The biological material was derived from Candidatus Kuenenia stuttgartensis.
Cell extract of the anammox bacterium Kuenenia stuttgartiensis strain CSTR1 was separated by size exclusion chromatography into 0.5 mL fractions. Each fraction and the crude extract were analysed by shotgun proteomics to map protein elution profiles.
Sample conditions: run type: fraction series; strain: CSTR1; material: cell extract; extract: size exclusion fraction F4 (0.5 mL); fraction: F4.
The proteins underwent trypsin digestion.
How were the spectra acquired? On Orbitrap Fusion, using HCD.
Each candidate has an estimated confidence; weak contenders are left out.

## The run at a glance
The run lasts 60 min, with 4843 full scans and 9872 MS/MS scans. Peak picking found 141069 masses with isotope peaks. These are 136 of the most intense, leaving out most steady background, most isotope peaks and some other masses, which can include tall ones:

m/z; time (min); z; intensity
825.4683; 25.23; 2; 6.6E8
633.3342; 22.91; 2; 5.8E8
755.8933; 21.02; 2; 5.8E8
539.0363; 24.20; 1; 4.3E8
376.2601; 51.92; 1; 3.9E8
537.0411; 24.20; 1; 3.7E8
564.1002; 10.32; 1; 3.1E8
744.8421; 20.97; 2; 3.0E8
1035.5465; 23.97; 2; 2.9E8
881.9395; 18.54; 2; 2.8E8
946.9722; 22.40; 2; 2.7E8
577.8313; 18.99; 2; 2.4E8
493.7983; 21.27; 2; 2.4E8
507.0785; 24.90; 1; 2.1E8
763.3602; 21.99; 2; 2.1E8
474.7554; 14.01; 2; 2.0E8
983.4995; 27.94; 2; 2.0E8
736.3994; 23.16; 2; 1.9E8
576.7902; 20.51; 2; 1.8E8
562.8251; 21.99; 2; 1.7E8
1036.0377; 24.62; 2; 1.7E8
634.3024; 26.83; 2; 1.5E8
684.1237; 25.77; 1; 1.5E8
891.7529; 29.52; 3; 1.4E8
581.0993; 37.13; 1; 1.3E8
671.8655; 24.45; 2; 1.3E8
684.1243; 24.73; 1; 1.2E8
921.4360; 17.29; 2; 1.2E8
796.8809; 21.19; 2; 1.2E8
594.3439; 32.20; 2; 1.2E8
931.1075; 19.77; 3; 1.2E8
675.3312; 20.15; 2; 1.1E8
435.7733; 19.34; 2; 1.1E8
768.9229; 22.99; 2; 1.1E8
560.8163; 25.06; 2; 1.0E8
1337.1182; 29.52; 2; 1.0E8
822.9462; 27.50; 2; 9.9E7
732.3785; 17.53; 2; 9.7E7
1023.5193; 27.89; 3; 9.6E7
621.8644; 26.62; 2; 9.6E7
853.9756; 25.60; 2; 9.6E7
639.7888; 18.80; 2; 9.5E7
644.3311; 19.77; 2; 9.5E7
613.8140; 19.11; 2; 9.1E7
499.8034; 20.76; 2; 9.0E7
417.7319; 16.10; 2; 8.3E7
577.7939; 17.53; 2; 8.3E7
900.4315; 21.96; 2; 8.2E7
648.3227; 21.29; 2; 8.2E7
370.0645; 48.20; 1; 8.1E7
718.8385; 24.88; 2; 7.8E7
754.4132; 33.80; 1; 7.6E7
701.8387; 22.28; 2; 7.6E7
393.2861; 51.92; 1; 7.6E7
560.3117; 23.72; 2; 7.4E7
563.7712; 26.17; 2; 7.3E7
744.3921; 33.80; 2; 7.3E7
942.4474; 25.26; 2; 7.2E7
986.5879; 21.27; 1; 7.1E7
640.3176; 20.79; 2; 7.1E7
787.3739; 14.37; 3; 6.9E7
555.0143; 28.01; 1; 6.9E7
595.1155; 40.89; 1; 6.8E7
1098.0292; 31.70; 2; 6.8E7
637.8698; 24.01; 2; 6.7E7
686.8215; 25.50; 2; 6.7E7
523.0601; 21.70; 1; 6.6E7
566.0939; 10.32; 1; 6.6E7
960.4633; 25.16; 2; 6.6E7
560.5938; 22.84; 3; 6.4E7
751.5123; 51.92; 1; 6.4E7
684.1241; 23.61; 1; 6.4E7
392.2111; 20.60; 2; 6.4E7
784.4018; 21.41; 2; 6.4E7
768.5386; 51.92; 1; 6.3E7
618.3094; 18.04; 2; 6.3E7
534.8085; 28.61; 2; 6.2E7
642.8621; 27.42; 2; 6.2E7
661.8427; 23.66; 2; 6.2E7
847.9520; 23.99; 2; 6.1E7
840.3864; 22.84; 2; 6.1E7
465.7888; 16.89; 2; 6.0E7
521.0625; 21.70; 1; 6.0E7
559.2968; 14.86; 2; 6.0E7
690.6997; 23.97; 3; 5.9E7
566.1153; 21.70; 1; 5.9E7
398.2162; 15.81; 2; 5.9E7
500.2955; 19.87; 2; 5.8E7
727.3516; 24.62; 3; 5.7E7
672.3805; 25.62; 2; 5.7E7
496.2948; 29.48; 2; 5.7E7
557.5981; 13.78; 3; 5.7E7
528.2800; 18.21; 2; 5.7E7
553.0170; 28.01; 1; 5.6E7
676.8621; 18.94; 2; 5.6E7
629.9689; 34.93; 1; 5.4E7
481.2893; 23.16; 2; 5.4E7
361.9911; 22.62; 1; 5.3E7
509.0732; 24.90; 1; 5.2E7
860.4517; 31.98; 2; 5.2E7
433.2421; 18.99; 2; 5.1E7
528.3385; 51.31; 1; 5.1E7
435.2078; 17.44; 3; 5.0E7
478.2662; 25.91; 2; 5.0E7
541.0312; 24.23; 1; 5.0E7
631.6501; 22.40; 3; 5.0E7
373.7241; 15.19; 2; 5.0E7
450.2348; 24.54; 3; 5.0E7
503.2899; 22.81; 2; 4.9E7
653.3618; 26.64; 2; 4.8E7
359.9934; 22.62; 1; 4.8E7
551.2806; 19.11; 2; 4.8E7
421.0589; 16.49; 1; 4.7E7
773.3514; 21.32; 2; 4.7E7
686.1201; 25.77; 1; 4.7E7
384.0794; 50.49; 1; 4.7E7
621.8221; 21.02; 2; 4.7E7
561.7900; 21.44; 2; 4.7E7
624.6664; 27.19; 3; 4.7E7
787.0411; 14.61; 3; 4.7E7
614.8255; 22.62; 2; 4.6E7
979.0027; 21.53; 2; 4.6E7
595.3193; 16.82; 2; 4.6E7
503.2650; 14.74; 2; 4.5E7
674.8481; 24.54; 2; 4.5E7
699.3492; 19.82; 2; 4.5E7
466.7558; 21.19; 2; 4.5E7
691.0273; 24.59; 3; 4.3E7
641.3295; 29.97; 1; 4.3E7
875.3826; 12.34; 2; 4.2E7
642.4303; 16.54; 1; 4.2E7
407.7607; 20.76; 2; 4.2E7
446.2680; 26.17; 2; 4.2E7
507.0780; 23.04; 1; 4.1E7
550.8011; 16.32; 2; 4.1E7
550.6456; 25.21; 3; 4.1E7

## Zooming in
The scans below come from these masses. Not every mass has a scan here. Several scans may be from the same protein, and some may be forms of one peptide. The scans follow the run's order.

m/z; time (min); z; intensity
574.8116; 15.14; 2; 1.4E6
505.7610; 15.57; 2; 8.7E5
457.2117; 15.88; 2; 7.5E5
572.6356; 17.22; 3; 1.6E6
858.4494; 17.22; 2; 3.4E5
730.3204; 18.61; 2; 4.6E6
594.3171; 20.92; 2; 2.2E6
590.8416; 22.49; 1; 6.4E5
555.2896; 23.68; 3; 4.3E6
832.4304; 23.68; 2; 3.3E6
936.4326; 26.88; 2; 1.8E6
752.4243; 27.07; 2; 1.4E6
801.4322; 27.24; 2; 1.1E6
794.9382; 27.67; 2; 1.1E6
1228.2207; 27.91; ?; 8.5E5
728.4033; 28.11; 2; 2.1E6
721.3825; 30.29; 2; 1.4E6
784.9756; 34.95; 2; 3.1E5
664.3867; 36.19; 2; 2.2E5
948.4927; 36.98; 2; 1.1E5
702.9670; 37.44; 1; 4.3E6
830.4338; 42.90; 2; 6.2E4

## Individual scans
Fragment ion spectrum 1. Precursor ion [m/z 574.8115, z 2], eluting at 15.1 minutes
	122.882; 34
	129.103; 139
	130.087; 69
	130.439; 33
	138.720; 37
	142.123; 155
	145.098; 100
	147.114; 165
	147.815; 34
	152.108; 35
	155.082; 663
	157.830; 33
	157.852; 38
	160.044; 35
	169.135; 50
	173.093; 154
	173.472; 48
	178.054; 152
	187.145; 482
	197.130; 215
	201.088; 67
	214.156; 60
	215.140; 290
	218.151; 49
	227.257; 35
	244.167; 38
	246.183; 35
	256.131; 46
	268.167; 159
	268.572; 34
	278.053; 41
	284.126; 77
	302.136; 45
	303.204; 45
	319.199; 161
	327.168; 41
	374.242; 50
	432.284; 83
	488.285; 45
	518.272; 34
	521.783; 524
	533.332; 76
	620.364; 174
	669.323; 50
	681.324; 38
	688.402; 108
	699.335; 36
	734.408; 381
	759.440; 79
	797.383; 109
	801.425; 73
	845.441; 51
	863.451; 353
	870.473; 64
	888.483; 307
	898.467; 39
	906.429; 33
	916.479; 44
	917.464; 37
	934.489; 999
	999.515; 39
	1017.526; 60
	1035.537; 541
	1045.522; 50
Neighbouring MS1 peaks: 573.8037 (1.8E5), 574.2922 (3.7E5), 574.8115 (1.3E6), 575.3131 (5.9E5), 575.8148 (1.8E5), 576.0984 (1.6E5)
Candidate: ITAENSTLTAK
Confidence in the match: 99%
Assigned peaks:
  934.489 y9
  155.082 internal-TA-H2O
  1035.537 y10
  187.145 a2
  734.408 y7
  863.451 y8
  215.140 b2
  197.130 b2-H2O
  620.364 y6
  147.114 y1
  319.199 y3
  268.167 b3-H2O
  173.093 internal-TA
  129.103 y1-H2O
  145.098 internal-TA-CO
  432.284 y4
  284.126 internal-TAE-H2O
  533.332 y5
  130.087 y1-NH3
  201.088 internal-AE
  1017.526 y10-H2O
  845.441 y8-H2O
  218.151 y2
  302.136 internal-TAE
  916.479 y9-H2O
  917.464 y9-NH3
  699.335 b7-H2O
  518.272 y10++

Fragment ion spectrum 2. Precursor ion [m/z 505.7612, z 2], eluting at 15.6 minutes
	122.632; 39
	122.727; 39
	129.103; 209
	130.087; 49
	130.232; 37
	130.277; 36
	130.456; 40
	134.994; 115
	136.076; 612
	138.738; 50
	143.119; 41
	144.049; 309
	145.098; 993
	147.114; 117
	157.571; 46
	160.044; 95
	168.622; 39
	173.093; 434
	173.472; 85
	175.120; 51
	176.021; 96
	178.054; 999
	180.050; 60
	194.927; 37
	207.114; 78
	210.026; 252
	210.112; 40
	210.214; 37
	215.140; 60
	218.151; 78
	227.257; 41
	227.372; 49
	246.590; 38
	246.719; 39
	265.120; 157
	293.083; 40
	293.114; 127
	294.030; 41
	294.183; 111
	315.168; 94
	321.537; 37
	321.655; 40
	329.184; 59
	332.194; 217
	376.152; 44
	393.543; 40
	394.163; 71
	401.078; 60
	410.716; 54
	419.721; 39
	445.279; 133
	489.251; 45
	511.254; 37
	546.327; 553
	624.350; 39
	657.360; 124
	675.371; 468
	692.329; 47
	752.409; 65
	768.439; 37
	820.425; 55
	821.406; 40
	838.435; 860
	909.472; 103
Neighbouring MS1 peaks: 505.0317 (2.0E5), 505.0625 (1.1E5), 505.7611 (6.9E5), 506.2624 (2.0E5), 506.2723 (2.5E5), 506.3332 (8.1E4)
Candidate: TAYETLNAK
Confidence in the match: 99%
Assigned peaks:
  145.098 a2
  838.435 y7
  136.076 Y immonium
  546.327 y5
  675.371 y6
  173.093 b2
  332.194 y3
  129.103 y1-H2O
  265.120 internal-YE-CO
  445.279 y4
  293.114 internal-YE
  657.360 y6-H2O
  147.114 y1
  909.472 y8
  315.168 y3-NH3
  218.151 y2
  394.163 internal-YET
  215.140 internal-TL
  329.184 y6-H2O++
  820.425 y7-H2O
  410.716 y7-H2O++
  130.087 y1-NH3
  376.152 internal-YET-H2O
  821.406 y7-NH3
  419.721 y7++

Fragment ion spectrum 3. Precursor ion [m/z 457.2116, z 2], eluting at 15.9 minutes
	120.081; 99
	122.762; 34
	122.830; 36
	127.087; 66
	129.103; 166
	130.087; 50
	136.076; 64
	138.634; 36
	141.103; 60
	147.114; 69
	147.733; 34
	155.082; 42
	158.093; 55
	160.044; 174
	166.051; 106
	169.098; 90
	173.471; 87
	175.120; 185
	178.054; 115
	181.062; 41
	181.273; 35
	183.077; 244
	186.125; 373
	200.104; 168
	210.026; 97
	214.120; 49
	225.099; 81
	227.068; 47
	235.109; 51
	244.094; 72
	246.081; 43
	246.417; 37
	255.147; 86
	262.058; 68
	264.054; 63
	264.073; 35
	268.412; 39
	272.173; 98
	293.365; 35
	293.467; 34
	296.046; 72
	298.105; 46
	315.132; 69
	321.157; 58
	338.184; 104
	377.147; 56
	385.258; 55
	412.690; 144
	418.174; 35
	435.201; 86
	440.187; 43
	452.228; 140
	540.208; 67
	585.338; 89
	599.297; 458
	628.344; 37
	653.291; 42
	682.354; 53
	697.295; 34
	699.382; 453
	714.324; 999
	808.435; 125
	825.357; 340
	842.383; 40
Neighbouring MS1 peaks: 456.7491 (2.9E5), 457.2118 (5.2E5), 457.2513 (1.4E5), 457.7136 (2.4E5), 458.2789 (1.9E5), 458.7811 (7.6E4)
Candidate: AQDFNYR
Confidence in the match: 99%
Assigned peaks:
  714.324 y5
  599.297 y4
  825.357 y6-NH3
  183.077 b2-NH3
  175.120 y1
  200.104 b2
  412.690 y6-H2O++
  452.228 y3
  338.184 y2
  120.081 F immonium
  435.201 y3-NH3
  244.094 internal-QD
  315.132 b3
  540.208 internal-DFNY
  136.076 Y immonium
  321.157 y2-NH3
  377.147 internal-DFN
  158.093 y1-NH3
  298.105 b3-NH3
  842.383 y6
  697.295 y5-NH3

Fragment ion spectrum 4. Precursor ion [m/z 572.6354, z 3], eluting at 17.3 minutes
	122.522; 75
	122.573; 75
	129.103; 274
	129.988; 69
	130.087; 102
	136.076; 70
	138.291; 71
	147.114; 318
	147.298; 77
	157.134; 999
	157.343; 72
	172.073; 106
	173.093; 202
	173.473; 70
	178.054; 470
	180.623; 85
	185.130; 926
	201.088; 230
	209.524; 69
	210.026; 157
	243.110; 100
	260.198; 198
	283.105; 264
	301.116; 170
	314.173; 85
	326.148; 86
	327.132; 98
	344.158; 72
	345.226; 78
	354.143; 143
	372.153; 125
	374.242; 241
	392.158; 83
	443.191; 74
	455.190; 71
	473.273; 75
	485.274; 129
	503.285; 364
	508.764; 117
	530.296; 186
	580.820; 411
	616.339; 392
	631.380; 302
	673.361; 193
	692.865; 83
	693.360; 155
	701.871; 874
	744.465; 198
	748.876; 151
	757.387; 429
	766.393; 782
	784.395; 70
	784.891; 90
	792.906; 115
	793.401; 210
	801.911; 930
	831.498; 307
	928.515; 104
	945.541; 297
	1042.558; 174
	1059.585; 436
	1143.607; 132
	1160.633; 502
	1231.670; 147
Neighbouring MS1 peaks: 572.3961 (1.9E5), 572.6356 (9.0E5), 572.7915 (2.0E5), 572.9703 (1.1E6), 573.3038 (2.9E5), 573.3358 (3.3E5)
Candidate: IAEGNATNNSLKENLK
Confidence in the match: 99%
Assigned peaks:
  157.134 a2
  801.911 y15++
  185.130 b2
  701.871 y13++
  766.393 y14++
  1160.633 y10
  1059.585 y9
  757.387 y14-H2O++
  580.820 y10++
  616.339 y11++
  503.285 y4
  147.114 y1
  831.498 y7
  631.380 y5
  945.541 y8
  129.103 y1-H2O
  283.105 internal-EGN-H2O
  374.242 y3
  201.088 internal-AE
  793.401 y15-NH3++
  173.093 internal-AT
  744.465 y6
  260.198 y2
  673.361 y12++
  530.296 y9++
  1042.558 y9-NH3
  301.116 internal-EGN
  693.360 y13-NH3++
  1231.670 y11
  1143.607 y10-NH3
  485.274 y4-H2O
  372.153 internal-AEGN
  792.906 y15-H2O++
  172.073 internal-GN
  928.515 y8-NH3
  130.087 y1-NH3
  243.110 internal-GNA
  314.173 b3
  692.865 y13-H2O++
  473.273 y8++
  344.158 internal-GNAT

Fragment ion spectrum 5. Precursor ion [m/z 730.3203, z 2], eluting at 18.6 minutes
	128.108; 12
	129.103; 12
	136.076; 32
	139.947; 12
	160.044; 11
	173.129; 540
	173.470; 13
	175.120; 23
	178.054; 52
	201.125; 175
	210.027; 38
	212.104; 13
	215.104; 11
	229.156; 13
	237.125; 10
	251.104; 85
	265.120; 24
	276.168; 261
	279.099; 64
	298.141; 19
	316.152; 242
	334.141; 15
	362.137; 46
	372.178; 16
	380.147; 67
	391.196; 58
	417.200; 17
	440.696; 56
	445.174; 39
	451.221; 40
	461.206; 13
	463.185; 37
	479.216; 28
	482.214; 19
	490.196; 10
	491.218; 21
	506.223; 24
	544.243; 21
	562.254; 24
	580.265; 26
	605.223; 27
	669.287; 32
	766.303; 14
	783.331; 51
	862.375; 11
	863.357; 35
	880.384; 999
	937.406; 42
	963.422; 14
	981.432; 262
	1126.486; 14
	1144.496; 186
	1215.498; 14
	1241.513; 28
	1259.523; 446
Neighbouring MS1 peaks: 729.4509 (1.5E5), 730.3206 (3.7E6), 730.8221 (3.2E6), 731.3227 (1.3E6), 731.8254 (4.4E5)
Candidate: TVDYTPNYDDTR
Confidence in the match: 99%
Assigned peaks:
  880.384 y7
  173.129 a2
  1259.523 y10
  981.432 y8
  276.168 y2
  316.152 b3
  1144.496 y9
  201.125 b2
  251.104 internal-DY-CO
  380.147 internal-DYT
  279.099 internal-DY
  391.196 y3
  440.696 y7++
  783.331 y6
  362.137 internal-DYT-H2O
  937.406 b8-NH3
  451.221 a4
  863.357 y7-NH3
  669.287 y5
  136.076 Y immonium
  1241.513 y10-H2O
  479.216 b4
  605.223 internal-PNYDD
  580.265 b5
  265.120 internal-YT
  562.254 b5-H2O
  506.223 y4
  175.120 y1
  491.218 y8++
  298.141 b3-H2O
  482.214 y8-H2O++
  766.303 y6-NH3
  1126.486 y9-H2O
  963.422 y8-H2O
  212.104 internal-PN
  461.206 b4-H2O
  215.104 internal-VD
  862.375 y7-H2O
  237.125 internal-YT-CO
  490.196 internal-PNYD

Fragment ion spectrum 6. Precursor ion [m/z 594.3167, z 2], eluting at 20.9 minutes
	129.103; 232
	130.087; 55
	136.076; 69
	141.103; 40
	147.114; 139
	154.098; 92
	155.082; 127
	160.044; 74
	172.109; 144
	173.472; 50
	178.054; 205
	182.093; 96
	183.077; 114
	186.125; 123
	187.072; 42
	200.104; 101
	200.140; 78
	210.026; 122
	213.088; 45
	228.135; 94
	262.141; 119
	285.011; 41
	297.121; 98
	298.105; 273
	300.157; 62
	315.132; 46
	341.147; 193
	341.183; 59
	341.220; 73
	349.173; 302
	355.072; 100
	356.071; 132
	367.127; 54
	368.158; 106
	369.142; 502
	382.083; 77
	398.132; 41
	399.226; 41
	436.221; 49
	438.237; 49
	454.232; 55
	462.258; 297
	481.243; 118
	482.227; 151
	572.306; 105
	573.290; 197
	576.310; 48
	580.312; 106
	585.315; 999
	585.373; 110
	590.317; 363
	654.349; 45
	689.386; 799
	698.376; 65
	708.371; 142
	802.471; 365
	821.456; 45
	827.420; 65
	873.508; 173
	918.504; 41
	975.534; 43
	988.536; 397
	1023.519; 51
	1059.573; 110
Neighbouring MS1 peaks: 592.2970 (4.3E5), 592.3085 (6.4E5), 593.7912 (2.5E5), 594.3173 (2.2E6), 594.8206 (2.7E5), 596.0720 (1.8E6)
Candidate: QADALVQLSDK
Confidence in the match: 99%
Assigned peaks:
  585.315 parent-H2O++
  689.386 y6
  369.142 b4-NH3
  988.536 y9
  802.471 y7
  590.317 y5
  349.173 y3
  462.258 y4
  298.105 b3-NH3
  129.103 y1-H2O
  573.290 y5-NH3
  873.508 y8
  482.227 b5-NH3
  172.109 a2
  708.371 b7-H2O
  147.114 y1
  262.141 y2
  481.243 b5-H2O
  183.077 b2-NH3
  1059.573 y10
  368.158 b4-H2O
  580.312 b6-H2O
  572.306 y5-H2O
  200.104 b2
  297.121 b3-H2O
  182.093 b2-H2O
  228.135 internal-VQ
  200.140 internal-VQ-CO
  341.220 internal-LVQ
  300.157 internal-DAL
  130.087 y1-NH3
  1023.519 b10-H2O
  315.132 b3
  821.456 b8-H2O
  187.072 internal-AD
  399.226 internal-DALV

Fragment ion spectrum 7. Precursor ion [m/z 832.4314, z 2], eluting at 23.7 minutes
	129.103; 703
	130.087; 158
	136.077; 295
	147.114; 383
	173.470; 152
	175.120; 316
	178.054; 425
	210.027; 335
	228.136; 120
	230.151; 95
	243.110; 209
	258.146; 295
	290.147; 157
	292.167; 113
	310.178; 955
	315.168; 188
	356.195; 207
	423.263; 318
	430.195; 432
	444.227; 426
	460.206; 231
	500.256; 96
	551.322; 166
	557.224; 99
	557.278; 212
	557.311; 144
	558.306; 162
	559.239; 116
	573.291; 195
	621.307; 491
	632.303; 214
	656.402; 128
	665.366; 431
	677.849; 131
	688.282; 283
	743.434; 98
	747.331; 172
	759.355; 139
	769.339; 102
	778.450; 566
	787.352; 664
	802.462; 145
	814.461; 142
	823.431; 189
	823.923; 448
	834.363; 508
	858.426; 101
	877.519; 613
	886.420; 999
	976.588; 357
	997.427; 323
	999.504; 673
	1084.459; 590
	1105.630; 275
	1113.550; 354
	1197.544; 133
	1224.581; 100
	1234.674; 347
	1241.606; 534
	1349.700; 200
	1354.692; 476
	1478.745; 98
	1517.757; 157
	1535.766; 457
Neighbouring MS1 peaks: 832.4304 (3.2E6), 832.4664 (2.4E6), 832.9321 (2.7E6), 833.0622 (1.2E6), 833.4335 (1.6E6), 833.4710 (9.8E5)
Candidate: KGEDEEVVLNQLYK
Confidence in the match: 99%
Assigned peaks:
  886.420 b8
  310.178 y2
  129.103 y1-H2O
  999.504 b9
  787.352 b7
  877.519 y7
  778.450 y6
  1241.606 b11
  621.307 b11++
  1354.692 b12
  1535.766 y13
  823.923 parent-NH3++
  430.195 b4
  665.366 y5
  147.114 y1
  976.588 y8
  1113.550 b10
  1234.674 y10
  423.263 y3
  136.077 Y immonium
  688.282 b6
  1105.630 y9
  557.278 b10++
  243.110 internal-NQ
  356.195 internal-LNQ
  1349.700 y11
  823.431 parent-H2O++
  315.168 b3
  551.322 y4
  130.087 y1-NH3
  1517.757 b13
  759.355 a7
  677.849 b12++
  228.136 internal-LN
  559.239 b5
  292.167 y2-H2O
  769.339 b7-H2O
  858.426 a8
  1224.581 b11-NH3
  1478.745 y12
  500.256 b9++

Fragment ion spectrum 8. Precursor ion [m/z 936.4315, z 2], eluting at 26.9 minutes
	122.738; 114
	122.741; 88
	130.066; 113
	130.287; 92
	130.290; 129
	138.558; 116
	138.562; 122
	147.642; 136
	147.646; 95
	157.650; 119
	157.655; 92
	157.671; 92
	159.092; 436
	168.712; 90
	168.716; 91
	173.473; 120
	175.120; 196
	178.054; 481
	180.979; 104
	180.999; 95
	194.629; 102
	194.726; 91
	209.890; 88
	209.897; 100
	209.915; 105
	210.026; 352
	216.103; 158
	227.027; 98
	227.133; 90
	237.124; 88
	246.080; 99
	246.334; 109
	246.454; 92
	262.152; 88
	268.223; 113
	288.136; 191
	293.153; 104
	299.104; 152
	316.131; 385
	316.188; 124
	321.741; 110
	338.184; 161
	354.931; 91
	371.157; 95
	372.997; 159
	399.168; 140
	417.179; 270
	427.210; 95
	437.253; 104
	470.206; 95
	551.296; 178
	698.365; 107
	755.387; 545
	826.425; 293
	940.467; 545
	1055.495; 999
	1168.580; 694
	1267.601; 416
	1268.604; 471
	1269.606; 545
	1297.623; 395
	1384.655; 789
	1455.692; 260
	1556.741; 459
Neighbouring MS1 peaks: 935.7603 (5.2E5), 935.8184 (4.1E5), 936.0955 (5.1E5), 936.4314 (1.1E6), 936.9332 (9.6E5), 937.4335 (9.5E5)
Candidate: WETASEIDNAGFNVYR
Confidence in the match: 99%
Assigned peaks:
  1055.495 y9
  1384.655 y12
  1168.580 y10
  755.387 y6
  940.467 y8
  1556.741 y14
  159.092 W immonium
  1297.623 y11
  316.131 b2
  826.425 y7
  417.179 b3
  1455.692 y13
  175.120 y1
  288.136 a2
  551.296 y4
  338.184 y2
  399.168 b3-H2O
  698.365 y5
  437.253 y3
  470.206 b4-H2O

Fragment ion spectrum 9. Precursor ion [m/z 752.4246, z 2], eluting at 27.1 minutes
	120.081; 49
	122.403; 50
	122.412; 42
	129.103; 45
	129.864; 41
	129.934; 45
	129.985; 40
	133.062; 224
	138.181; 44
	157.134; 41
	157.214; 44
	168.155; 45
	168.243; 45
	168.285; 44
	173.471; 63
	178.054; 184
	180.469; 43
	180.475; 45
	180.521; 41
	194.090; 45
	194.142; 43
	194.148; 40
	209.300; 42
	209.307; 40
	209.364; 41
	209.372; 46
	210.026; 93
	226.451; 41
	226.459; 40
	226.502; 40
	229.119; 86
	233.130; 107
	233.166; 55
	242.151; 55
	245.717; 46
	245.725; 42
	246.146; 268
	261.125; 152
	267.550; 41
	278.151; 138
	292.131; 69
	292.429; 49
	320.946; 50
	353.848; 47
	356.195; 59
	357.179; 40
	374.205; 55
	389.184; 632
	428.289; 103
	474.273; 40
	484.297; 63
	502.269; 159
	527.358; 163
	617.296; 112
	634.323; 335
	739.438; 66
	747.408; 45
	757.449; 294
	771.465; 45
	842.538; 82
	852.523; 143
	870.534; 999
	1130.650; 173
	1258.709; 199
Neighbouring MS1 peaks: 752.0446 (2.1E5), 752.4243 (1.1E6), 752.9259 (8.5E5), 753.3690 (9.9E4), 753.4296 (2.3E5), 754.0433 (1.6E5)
Candidate: KSIVVTEIPYQLN
Confidence in the match: 99%
Assigned peaks:
  870.534 b8
  389.184 internal-PYQ
  634.323 y5
  757.449 b7
  246.146 y2
  133.062 y1
  1258.709 b11
  1130.650 b10
  527.358 b5
  502.269 internal-IPYQ
  261.125 internal-PY
  852.523 b8-H2O
  617.296 y5-NH3
  233.130 internal-PY-CO
  428.289 b4
  229.119 y2-NH3
  842.538 a8
  292.131 internal-YQ
  739.438 b7-H2O
  484.297 b9++
  356.195 y3-H2O
  374.205 y3
  242.151 internal-QL
  747.408 y6
  357.179 y3-NH3

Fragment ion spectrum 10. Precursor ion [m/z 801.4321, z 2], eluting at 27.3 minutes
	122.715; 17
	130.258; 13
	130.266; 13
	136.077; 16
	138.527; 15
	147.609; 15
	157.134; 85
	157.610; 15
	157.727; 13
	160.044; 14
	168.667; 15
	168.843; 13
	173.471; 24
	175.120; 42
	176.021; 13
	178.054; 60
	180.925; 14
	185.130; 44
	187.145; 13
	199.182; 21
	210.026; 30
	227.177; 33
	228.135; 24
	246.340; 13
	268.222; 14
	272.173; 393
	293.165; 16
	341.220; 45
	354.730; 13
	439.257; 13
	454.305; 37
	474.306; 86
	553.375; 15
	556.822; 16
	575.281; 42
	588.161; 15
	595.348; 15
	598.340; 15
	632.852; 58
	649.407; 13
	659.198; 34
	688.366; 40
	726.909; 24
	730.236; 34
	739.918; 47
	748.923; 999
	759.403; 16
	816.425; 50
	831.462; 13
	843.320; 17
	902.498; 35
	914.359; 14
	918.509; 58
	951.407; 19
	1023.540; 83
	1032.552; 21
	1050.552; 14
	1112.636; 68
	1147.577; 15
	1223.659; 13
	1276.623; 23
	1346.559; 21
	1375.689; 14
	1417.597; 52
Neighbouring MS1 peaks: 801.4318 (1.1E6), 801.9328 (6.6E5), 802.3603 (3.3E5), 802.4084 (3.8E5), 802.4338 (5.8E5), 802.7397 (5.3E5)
Candidate: LLVEDNPGDVYLVR
Confidence in the match: 90%
Assigned peaks:
  918.509 y8
  175.120 y1
  227.177 b2
  1276.623 y11
  1032.552 y9
  199.182 a2
  136.077 Y immonium
  1147.577 y10
  1375.689 y12
  649.407 y5

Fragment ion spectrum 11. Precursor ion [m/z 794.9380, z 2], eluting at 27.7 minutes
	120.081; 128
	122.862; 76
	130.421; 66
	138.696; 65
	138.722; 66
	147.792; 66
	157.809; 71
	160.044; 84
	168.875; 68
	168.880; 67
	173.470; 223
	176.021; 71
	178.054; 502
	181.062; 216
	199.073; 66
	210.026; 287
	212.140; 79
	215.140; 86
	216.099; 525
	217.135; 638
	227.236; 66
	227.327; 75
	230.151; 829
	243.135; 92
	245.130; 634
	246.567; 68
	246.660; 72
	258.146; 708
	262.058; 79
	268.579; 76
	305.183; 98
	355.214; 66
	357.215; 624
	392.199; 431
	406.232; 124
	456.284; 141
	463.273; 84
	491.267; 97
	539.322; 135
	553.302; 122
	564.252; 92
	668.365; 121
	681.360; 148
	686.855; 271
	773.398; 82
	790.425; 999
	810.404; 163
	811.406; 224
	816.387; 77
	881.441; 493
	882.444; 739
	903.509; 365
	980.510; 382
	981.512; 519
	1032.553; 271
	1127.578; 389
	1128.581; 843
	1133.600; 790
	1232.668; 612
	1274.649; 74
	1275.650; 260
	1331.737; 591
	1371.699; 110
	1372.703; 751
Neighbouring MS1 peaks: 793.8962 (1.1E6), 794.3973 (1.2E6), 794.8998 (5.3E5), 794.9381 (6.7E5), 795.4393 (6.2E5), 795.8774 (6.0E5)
Candidate: [Carbamidomethyl]-SIVVTEIPYQLNR
Confidence in the match: 65%
Assigned peaks:
  790.425 y6
  230.151 a2
  1133.600 y9
  258.146 b2
  357.215 b3
  1232.668 y10
  1331.737 y11
  903.509 y7
  1032.553 y8
  456.284 b4
  539.322 b5-H2O
  668.365 b6-H2O
  773.398 y6-NH3

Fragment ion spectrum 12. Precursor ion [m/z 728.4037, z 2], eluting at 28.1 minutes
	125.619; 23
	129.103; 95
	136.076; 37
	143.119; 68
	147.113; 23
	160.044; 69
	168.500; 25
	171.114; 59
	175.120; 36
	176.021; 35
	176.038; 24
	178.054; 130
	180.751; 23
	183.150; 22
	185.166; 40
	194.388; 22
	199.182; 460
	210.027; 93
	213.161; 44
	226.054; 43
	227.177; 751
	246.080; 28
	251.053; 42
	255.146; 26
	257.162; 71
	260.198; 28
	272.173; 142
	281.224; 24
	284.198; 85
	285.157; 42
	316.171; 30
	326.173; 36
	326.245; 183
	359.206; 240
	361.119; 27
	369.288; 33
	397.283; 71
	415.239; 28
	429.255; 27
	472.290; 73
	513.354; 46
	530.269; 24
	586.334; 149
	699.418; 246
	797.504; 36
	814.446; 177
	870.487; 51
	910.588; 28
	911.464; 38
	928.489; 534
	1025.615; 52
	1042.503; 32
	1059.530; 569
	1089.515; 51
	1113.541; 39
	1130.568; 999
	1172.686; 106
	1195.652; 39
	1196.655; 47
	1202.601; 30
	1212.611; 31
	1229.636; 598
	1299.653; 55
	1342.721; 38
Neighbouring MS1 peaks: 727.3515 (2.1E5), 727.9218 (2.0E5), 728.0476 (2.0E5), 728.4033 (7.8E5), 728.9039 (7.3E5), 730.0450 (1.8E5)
Candidate: ILVAMNDLNLSPR
Confidence in the match: 99%
Assigned peaks:
  1130.568 y10
  227.177 b2
  1229.636 y11
  1059.530 y9
  928.489 y8
  199.182 a2
  699.418 y6
  359.206 y3
  326.245 b3
  814.446 y7
  586.334 y5
  272.173 y2
  284.198 internal-LVA
  472.290 y4
  397.283 b4
  143.119 internal-VA-CO
  171.114 internal-VA
  870.487 b8
  213.161 internal-LV
  185.166 internal-LV-CO
  1113.541 y10-NH3
  911.464 y8-NH3
  1342.721 y12
  175.120 y1
  369.288 a4
  1042.503 y9-NH3
  1212.611 y11-NH3
  415.239 internal-LVAM
  361.119 internal-MND
  255.146 y2-NH3
  530.269 y9++

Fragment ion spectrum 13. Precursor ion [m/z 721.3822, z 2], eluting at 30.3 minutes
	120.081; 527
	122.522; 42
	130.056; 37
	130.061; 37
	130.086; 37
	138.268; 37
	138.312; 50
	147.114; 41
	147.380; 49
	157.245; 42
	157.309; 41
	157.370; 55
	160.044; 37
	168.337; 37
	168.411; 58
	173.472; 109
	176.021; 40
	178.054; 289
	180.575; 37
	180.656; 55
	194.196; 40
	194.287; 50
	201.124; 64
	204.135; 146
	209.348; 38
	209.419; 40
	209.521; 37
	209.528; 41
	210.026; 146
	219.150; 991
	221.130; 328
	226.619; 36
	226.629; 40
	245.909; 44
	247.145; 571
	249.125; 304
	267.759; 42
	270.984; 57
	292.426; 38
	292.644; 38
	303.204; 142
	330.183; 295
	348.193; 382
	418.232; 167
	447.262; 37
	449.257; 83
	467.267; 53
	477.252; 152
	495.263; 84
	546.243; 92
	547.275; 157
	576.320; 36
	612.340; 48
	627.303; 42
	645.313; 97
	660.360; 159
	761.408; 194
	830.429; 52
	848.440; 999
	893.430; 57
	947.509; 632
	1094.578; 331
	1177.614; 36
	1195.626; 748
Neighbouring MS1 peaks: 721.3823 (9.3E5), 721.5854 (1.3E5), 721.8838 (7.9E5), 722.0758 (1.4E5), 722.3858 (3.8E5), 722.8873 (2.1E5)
Candidate: FVTFVSTLEDVGK
Confidence in the match: 99%
Assigned peaks:
  848.440 y8
  219.150 a2
  1195.626 y11
  947.509 y9
  247.145 b2
  120.081 F immonium
  348.193 b3
  1094.578 y10
  221.130 internal-TF-CO
  249.125 internal-TF
  330.183 b3-H2O
  761.408 y7
  418.232 y4
  660.360 y6
  547.275 y5
  477.252 b4-H2O
  204.135 y2
  303.204 y3
  495.263 b4
  201.124 internal-VT
  467.267 a4
  830.429 y8-H2O
  147.114 y1
  130.086 y1-NH3
  447.262 internal-VTFV
  576.320 b5-H2O
  1177.614 y11-H2O

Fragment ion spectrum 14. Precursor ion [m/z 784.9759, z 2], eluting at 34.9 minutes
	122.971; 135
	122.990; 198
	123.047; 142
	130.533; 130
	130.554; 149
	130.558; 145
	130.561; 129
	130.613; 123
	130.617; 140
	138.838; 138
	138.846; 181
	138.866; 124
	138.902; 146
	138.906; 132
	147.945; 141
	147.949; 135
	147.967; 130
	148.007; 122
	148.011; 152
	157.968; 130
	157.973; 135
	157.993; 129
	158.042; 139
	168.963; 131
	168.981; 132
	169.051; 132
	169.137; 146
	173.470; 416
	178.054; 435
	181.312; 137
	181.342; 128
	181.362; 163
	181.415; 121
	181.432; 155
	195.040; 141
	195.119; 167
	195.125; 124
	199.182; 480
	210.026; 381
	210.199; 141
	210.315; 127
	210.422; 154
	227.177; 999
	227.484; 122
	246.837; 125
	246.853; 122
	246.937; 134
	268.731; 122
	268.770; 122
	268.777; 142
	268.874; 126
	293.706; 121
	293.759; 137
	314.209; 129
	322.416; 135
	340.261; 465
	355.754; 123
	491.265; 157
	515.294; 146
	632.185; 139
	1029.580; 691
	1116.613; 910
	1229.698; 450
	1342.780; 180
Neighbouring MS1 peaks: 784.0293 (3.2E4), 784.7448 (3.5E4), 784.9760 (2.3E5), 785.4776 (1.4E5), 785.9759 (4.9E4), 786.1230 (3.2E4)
Candidate: ILLISPTNLIAC[Carbamidomethyl]LK
Confidence in the match: 90%
Assigned peaks:
  227.177 b2
  1116.613 y10
  1029.580 y9
  199.182 a2
  340.261 b3
  1229.698 y11
  1342.780 y12
  491.265 y4
  515.294 y9++
  314.209 internal-LIS

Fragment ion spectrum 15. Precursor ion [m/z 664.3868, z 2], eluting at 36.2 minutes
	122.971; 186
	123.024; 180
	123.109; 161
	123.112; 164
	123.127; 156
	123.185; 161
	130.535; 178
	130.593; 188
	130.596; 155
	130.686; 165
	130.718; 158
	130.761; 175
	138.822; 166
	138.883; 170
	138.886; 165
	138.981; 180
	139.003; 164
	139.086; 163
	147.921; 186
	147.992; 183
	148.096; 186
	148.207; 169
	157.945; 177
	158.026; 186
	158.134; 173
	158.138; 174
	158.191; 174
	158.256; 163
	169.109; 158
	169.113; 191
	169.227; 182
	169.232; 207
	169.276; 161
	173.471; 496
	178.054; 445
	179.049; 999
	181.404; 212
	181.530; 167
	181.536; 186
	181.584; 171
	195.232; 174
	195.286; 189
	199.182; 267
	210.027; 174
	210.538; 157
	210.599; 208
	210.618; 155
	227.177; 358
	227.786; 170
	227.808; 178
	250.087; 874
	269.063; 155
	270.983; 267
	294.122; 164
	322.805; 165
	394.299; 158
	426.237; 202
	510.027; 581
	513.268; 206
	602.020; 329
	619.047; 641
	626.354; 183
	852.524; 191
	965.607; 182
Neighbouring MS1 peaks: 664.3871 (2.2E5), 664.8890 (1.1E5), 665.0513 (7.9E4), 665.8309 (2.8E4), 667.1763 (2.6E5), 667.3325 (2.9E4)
Candidate: ILLISPTNLIAC[Carbamidomethyl]
Confidence in the match: 80%
Assigned peaks:
  179.049 y1
  250.087 y2
  227.177 b2
  199.182 a2
  852.524 b8
  965.607 b9

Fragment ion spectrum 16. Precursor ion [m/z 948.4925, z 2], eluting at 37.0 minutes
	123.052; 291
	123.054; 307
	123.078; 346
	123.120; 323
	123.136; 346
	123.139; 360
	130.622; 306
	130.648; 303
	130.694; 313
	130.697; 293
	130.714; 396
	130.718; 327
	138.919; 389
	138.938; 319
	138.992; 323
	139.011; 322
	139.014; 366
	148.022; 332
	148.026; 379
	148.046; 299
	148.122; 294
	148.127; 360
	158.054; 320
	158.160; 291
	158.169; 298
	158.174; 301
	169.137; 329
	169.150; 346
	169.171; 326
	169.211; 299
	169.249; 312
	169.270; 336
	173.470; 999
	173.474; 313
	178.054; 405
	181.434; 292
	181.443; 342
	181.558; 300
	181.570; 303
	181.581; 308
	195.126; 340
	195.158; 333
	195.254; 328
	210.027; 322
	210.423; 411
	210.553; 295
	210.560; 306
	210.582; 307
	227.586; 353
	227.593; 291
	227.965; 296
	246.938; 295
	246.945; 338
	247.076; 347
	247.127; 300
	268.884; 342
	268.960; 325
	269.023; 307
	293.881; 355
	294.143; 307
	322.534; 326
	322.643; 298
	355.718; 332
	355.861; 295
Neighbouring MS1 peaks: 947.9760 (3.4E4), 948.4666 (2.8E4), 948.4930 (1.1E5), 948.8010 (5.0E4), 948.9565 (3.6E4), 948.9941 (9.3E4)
Candidate: none found

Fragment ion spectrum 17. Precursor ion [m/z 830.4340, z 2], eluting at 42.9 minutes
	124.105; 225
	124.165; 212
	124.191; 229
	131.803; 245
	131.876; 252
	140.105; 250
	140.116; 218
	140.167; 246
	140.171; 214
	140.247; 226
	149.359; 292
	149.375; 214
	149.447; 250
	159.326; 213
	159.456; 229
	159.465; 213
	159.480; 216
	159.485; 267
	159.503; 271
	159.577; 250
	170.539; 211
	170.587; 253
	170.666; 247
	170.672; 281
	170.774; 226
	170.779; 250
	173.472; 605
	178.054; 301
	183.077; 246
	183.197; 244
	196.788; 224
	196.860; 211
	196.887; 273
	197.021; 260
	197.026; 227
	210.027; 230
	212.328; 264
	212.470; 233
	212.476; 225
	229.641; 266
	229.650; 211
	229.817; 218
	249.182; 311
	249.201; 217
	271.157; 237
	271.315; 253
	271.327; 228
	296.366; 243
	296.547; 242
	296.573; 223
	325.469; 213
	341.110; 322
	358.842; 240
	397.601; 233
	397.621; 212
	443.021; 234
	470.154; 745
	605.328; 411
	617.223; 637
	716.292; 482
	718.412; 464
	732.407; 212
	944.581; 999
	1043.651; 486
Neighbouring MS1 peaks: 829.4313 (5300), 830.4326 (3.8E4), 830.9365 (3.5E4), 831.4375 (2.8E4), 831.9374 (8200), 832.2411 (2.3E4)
Candidate: [Gln->pyro-Glu]-QGGDEFVLLLTEISR
Confidence in the match: 90%
Assigned peaks:
  944.581 y8
  470.154 b5
  617.223 b6
  1043.651 y9
  716.292 b7
  718.412 y6
  605.328 y5
  341.110 b4

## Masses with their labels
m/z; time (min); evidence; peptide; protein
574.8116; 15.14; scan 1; ITAENSTLTAK; DNA recombination protein RmuC (Q1Q4J9)
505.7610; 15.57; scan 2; TAYETLNAK; DNA recombination protein RmuC (Q1Q4J9)
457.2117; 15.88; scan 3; AQDFNYR; gyrA
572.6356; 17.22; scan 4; IAEGNATNNSLKENLK; DNA recombination protein RmuC (Q1Q4J9)
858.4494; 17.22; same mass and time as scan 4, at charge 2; IAEGNATNNSLKENLK; DNA recombination protein RmuC (Q1Q4J9)
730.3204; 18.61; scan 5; TVDYTPNYDDTR; gyrA
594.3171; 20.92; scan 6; QADALVQLSDK; DNA recombination protein RmuC (Q1Q4J9)
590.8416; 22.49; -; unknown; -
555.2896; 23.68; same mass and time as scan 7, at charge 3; KGEDEEVVLNQLYK; gyrA
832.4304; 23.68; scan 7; KGEDEEVVLNQLYK; gyrA
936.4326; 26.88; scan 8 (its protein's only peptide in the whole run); WETASEIDNAGFNVYR; Exported protein (A0A6G7GLX7) (rests on one peptide)
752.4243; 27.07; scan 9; KSIVVTEIPYQLN; gyrA
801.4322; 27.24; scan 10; LLVEDNPGDVYLVR; Putative diguanylate cyclase (Q1PY13)
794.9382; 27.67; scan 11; [Carbamidomethyl]-SIVVTEIPYQLNR (uncertain); gyrA, if the peptide is right
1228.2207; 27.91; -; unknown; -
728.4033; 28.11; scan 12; ILVAMNDLNLSPR; gyrA
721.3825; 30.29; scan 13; FVTFVSTLEDVGK; DNA recombination protein RmuC (Q1Q4J9)
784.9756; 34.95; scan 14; ILLISPTNLIAC[Carbamidomethyl]LK; DNA recombination protein RmuC (Q1Q4J9)
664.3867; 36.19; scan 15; ILLISPTNLIAC[Carbamidomethyl] (uncertain); DNA recombination protein RmuC (Q1Q4J9), if the peptide is right
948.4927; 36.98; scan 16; unknown; -
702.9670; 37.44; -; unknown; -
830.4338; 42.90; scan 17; [Gln->pyro-Glu]-QGGDEFVLLLTEISR; Putative diguanylate cyclase (Q1PY13)

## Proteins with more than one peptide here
- Scans 1, 2, 4, 6, 13 and 14: 6 peptides of DNA recombination protein RmuC (KsCSTR_32960, Q1Q4J9, Kuenenia stuttgartiensis). These scans cover residues 33-41, 126-141, 150-160, 164-174, 423-436 and 465-477 of its 550 residues. Scan 15 may belong here too.
- Scans 3, 5, 7, 9 and 12: 5 peptides of DNA gyrase subunit A (gyrA, Q1PZI6, Kuenenia stuttgartiensis). These scans cover residues 48-60, 93-99, 142-153, 256-268 and 308-321 of its 838 residues. Scan 11 may belong here too.
- Scans 10 and 17: 2 peptides of Putative diguanylate cyclase (KsCSTR_03120, Q1PY13, Kuenenia stuttgartiensis). These scans cover residues 8-21 and 505-519 of its 857 residues.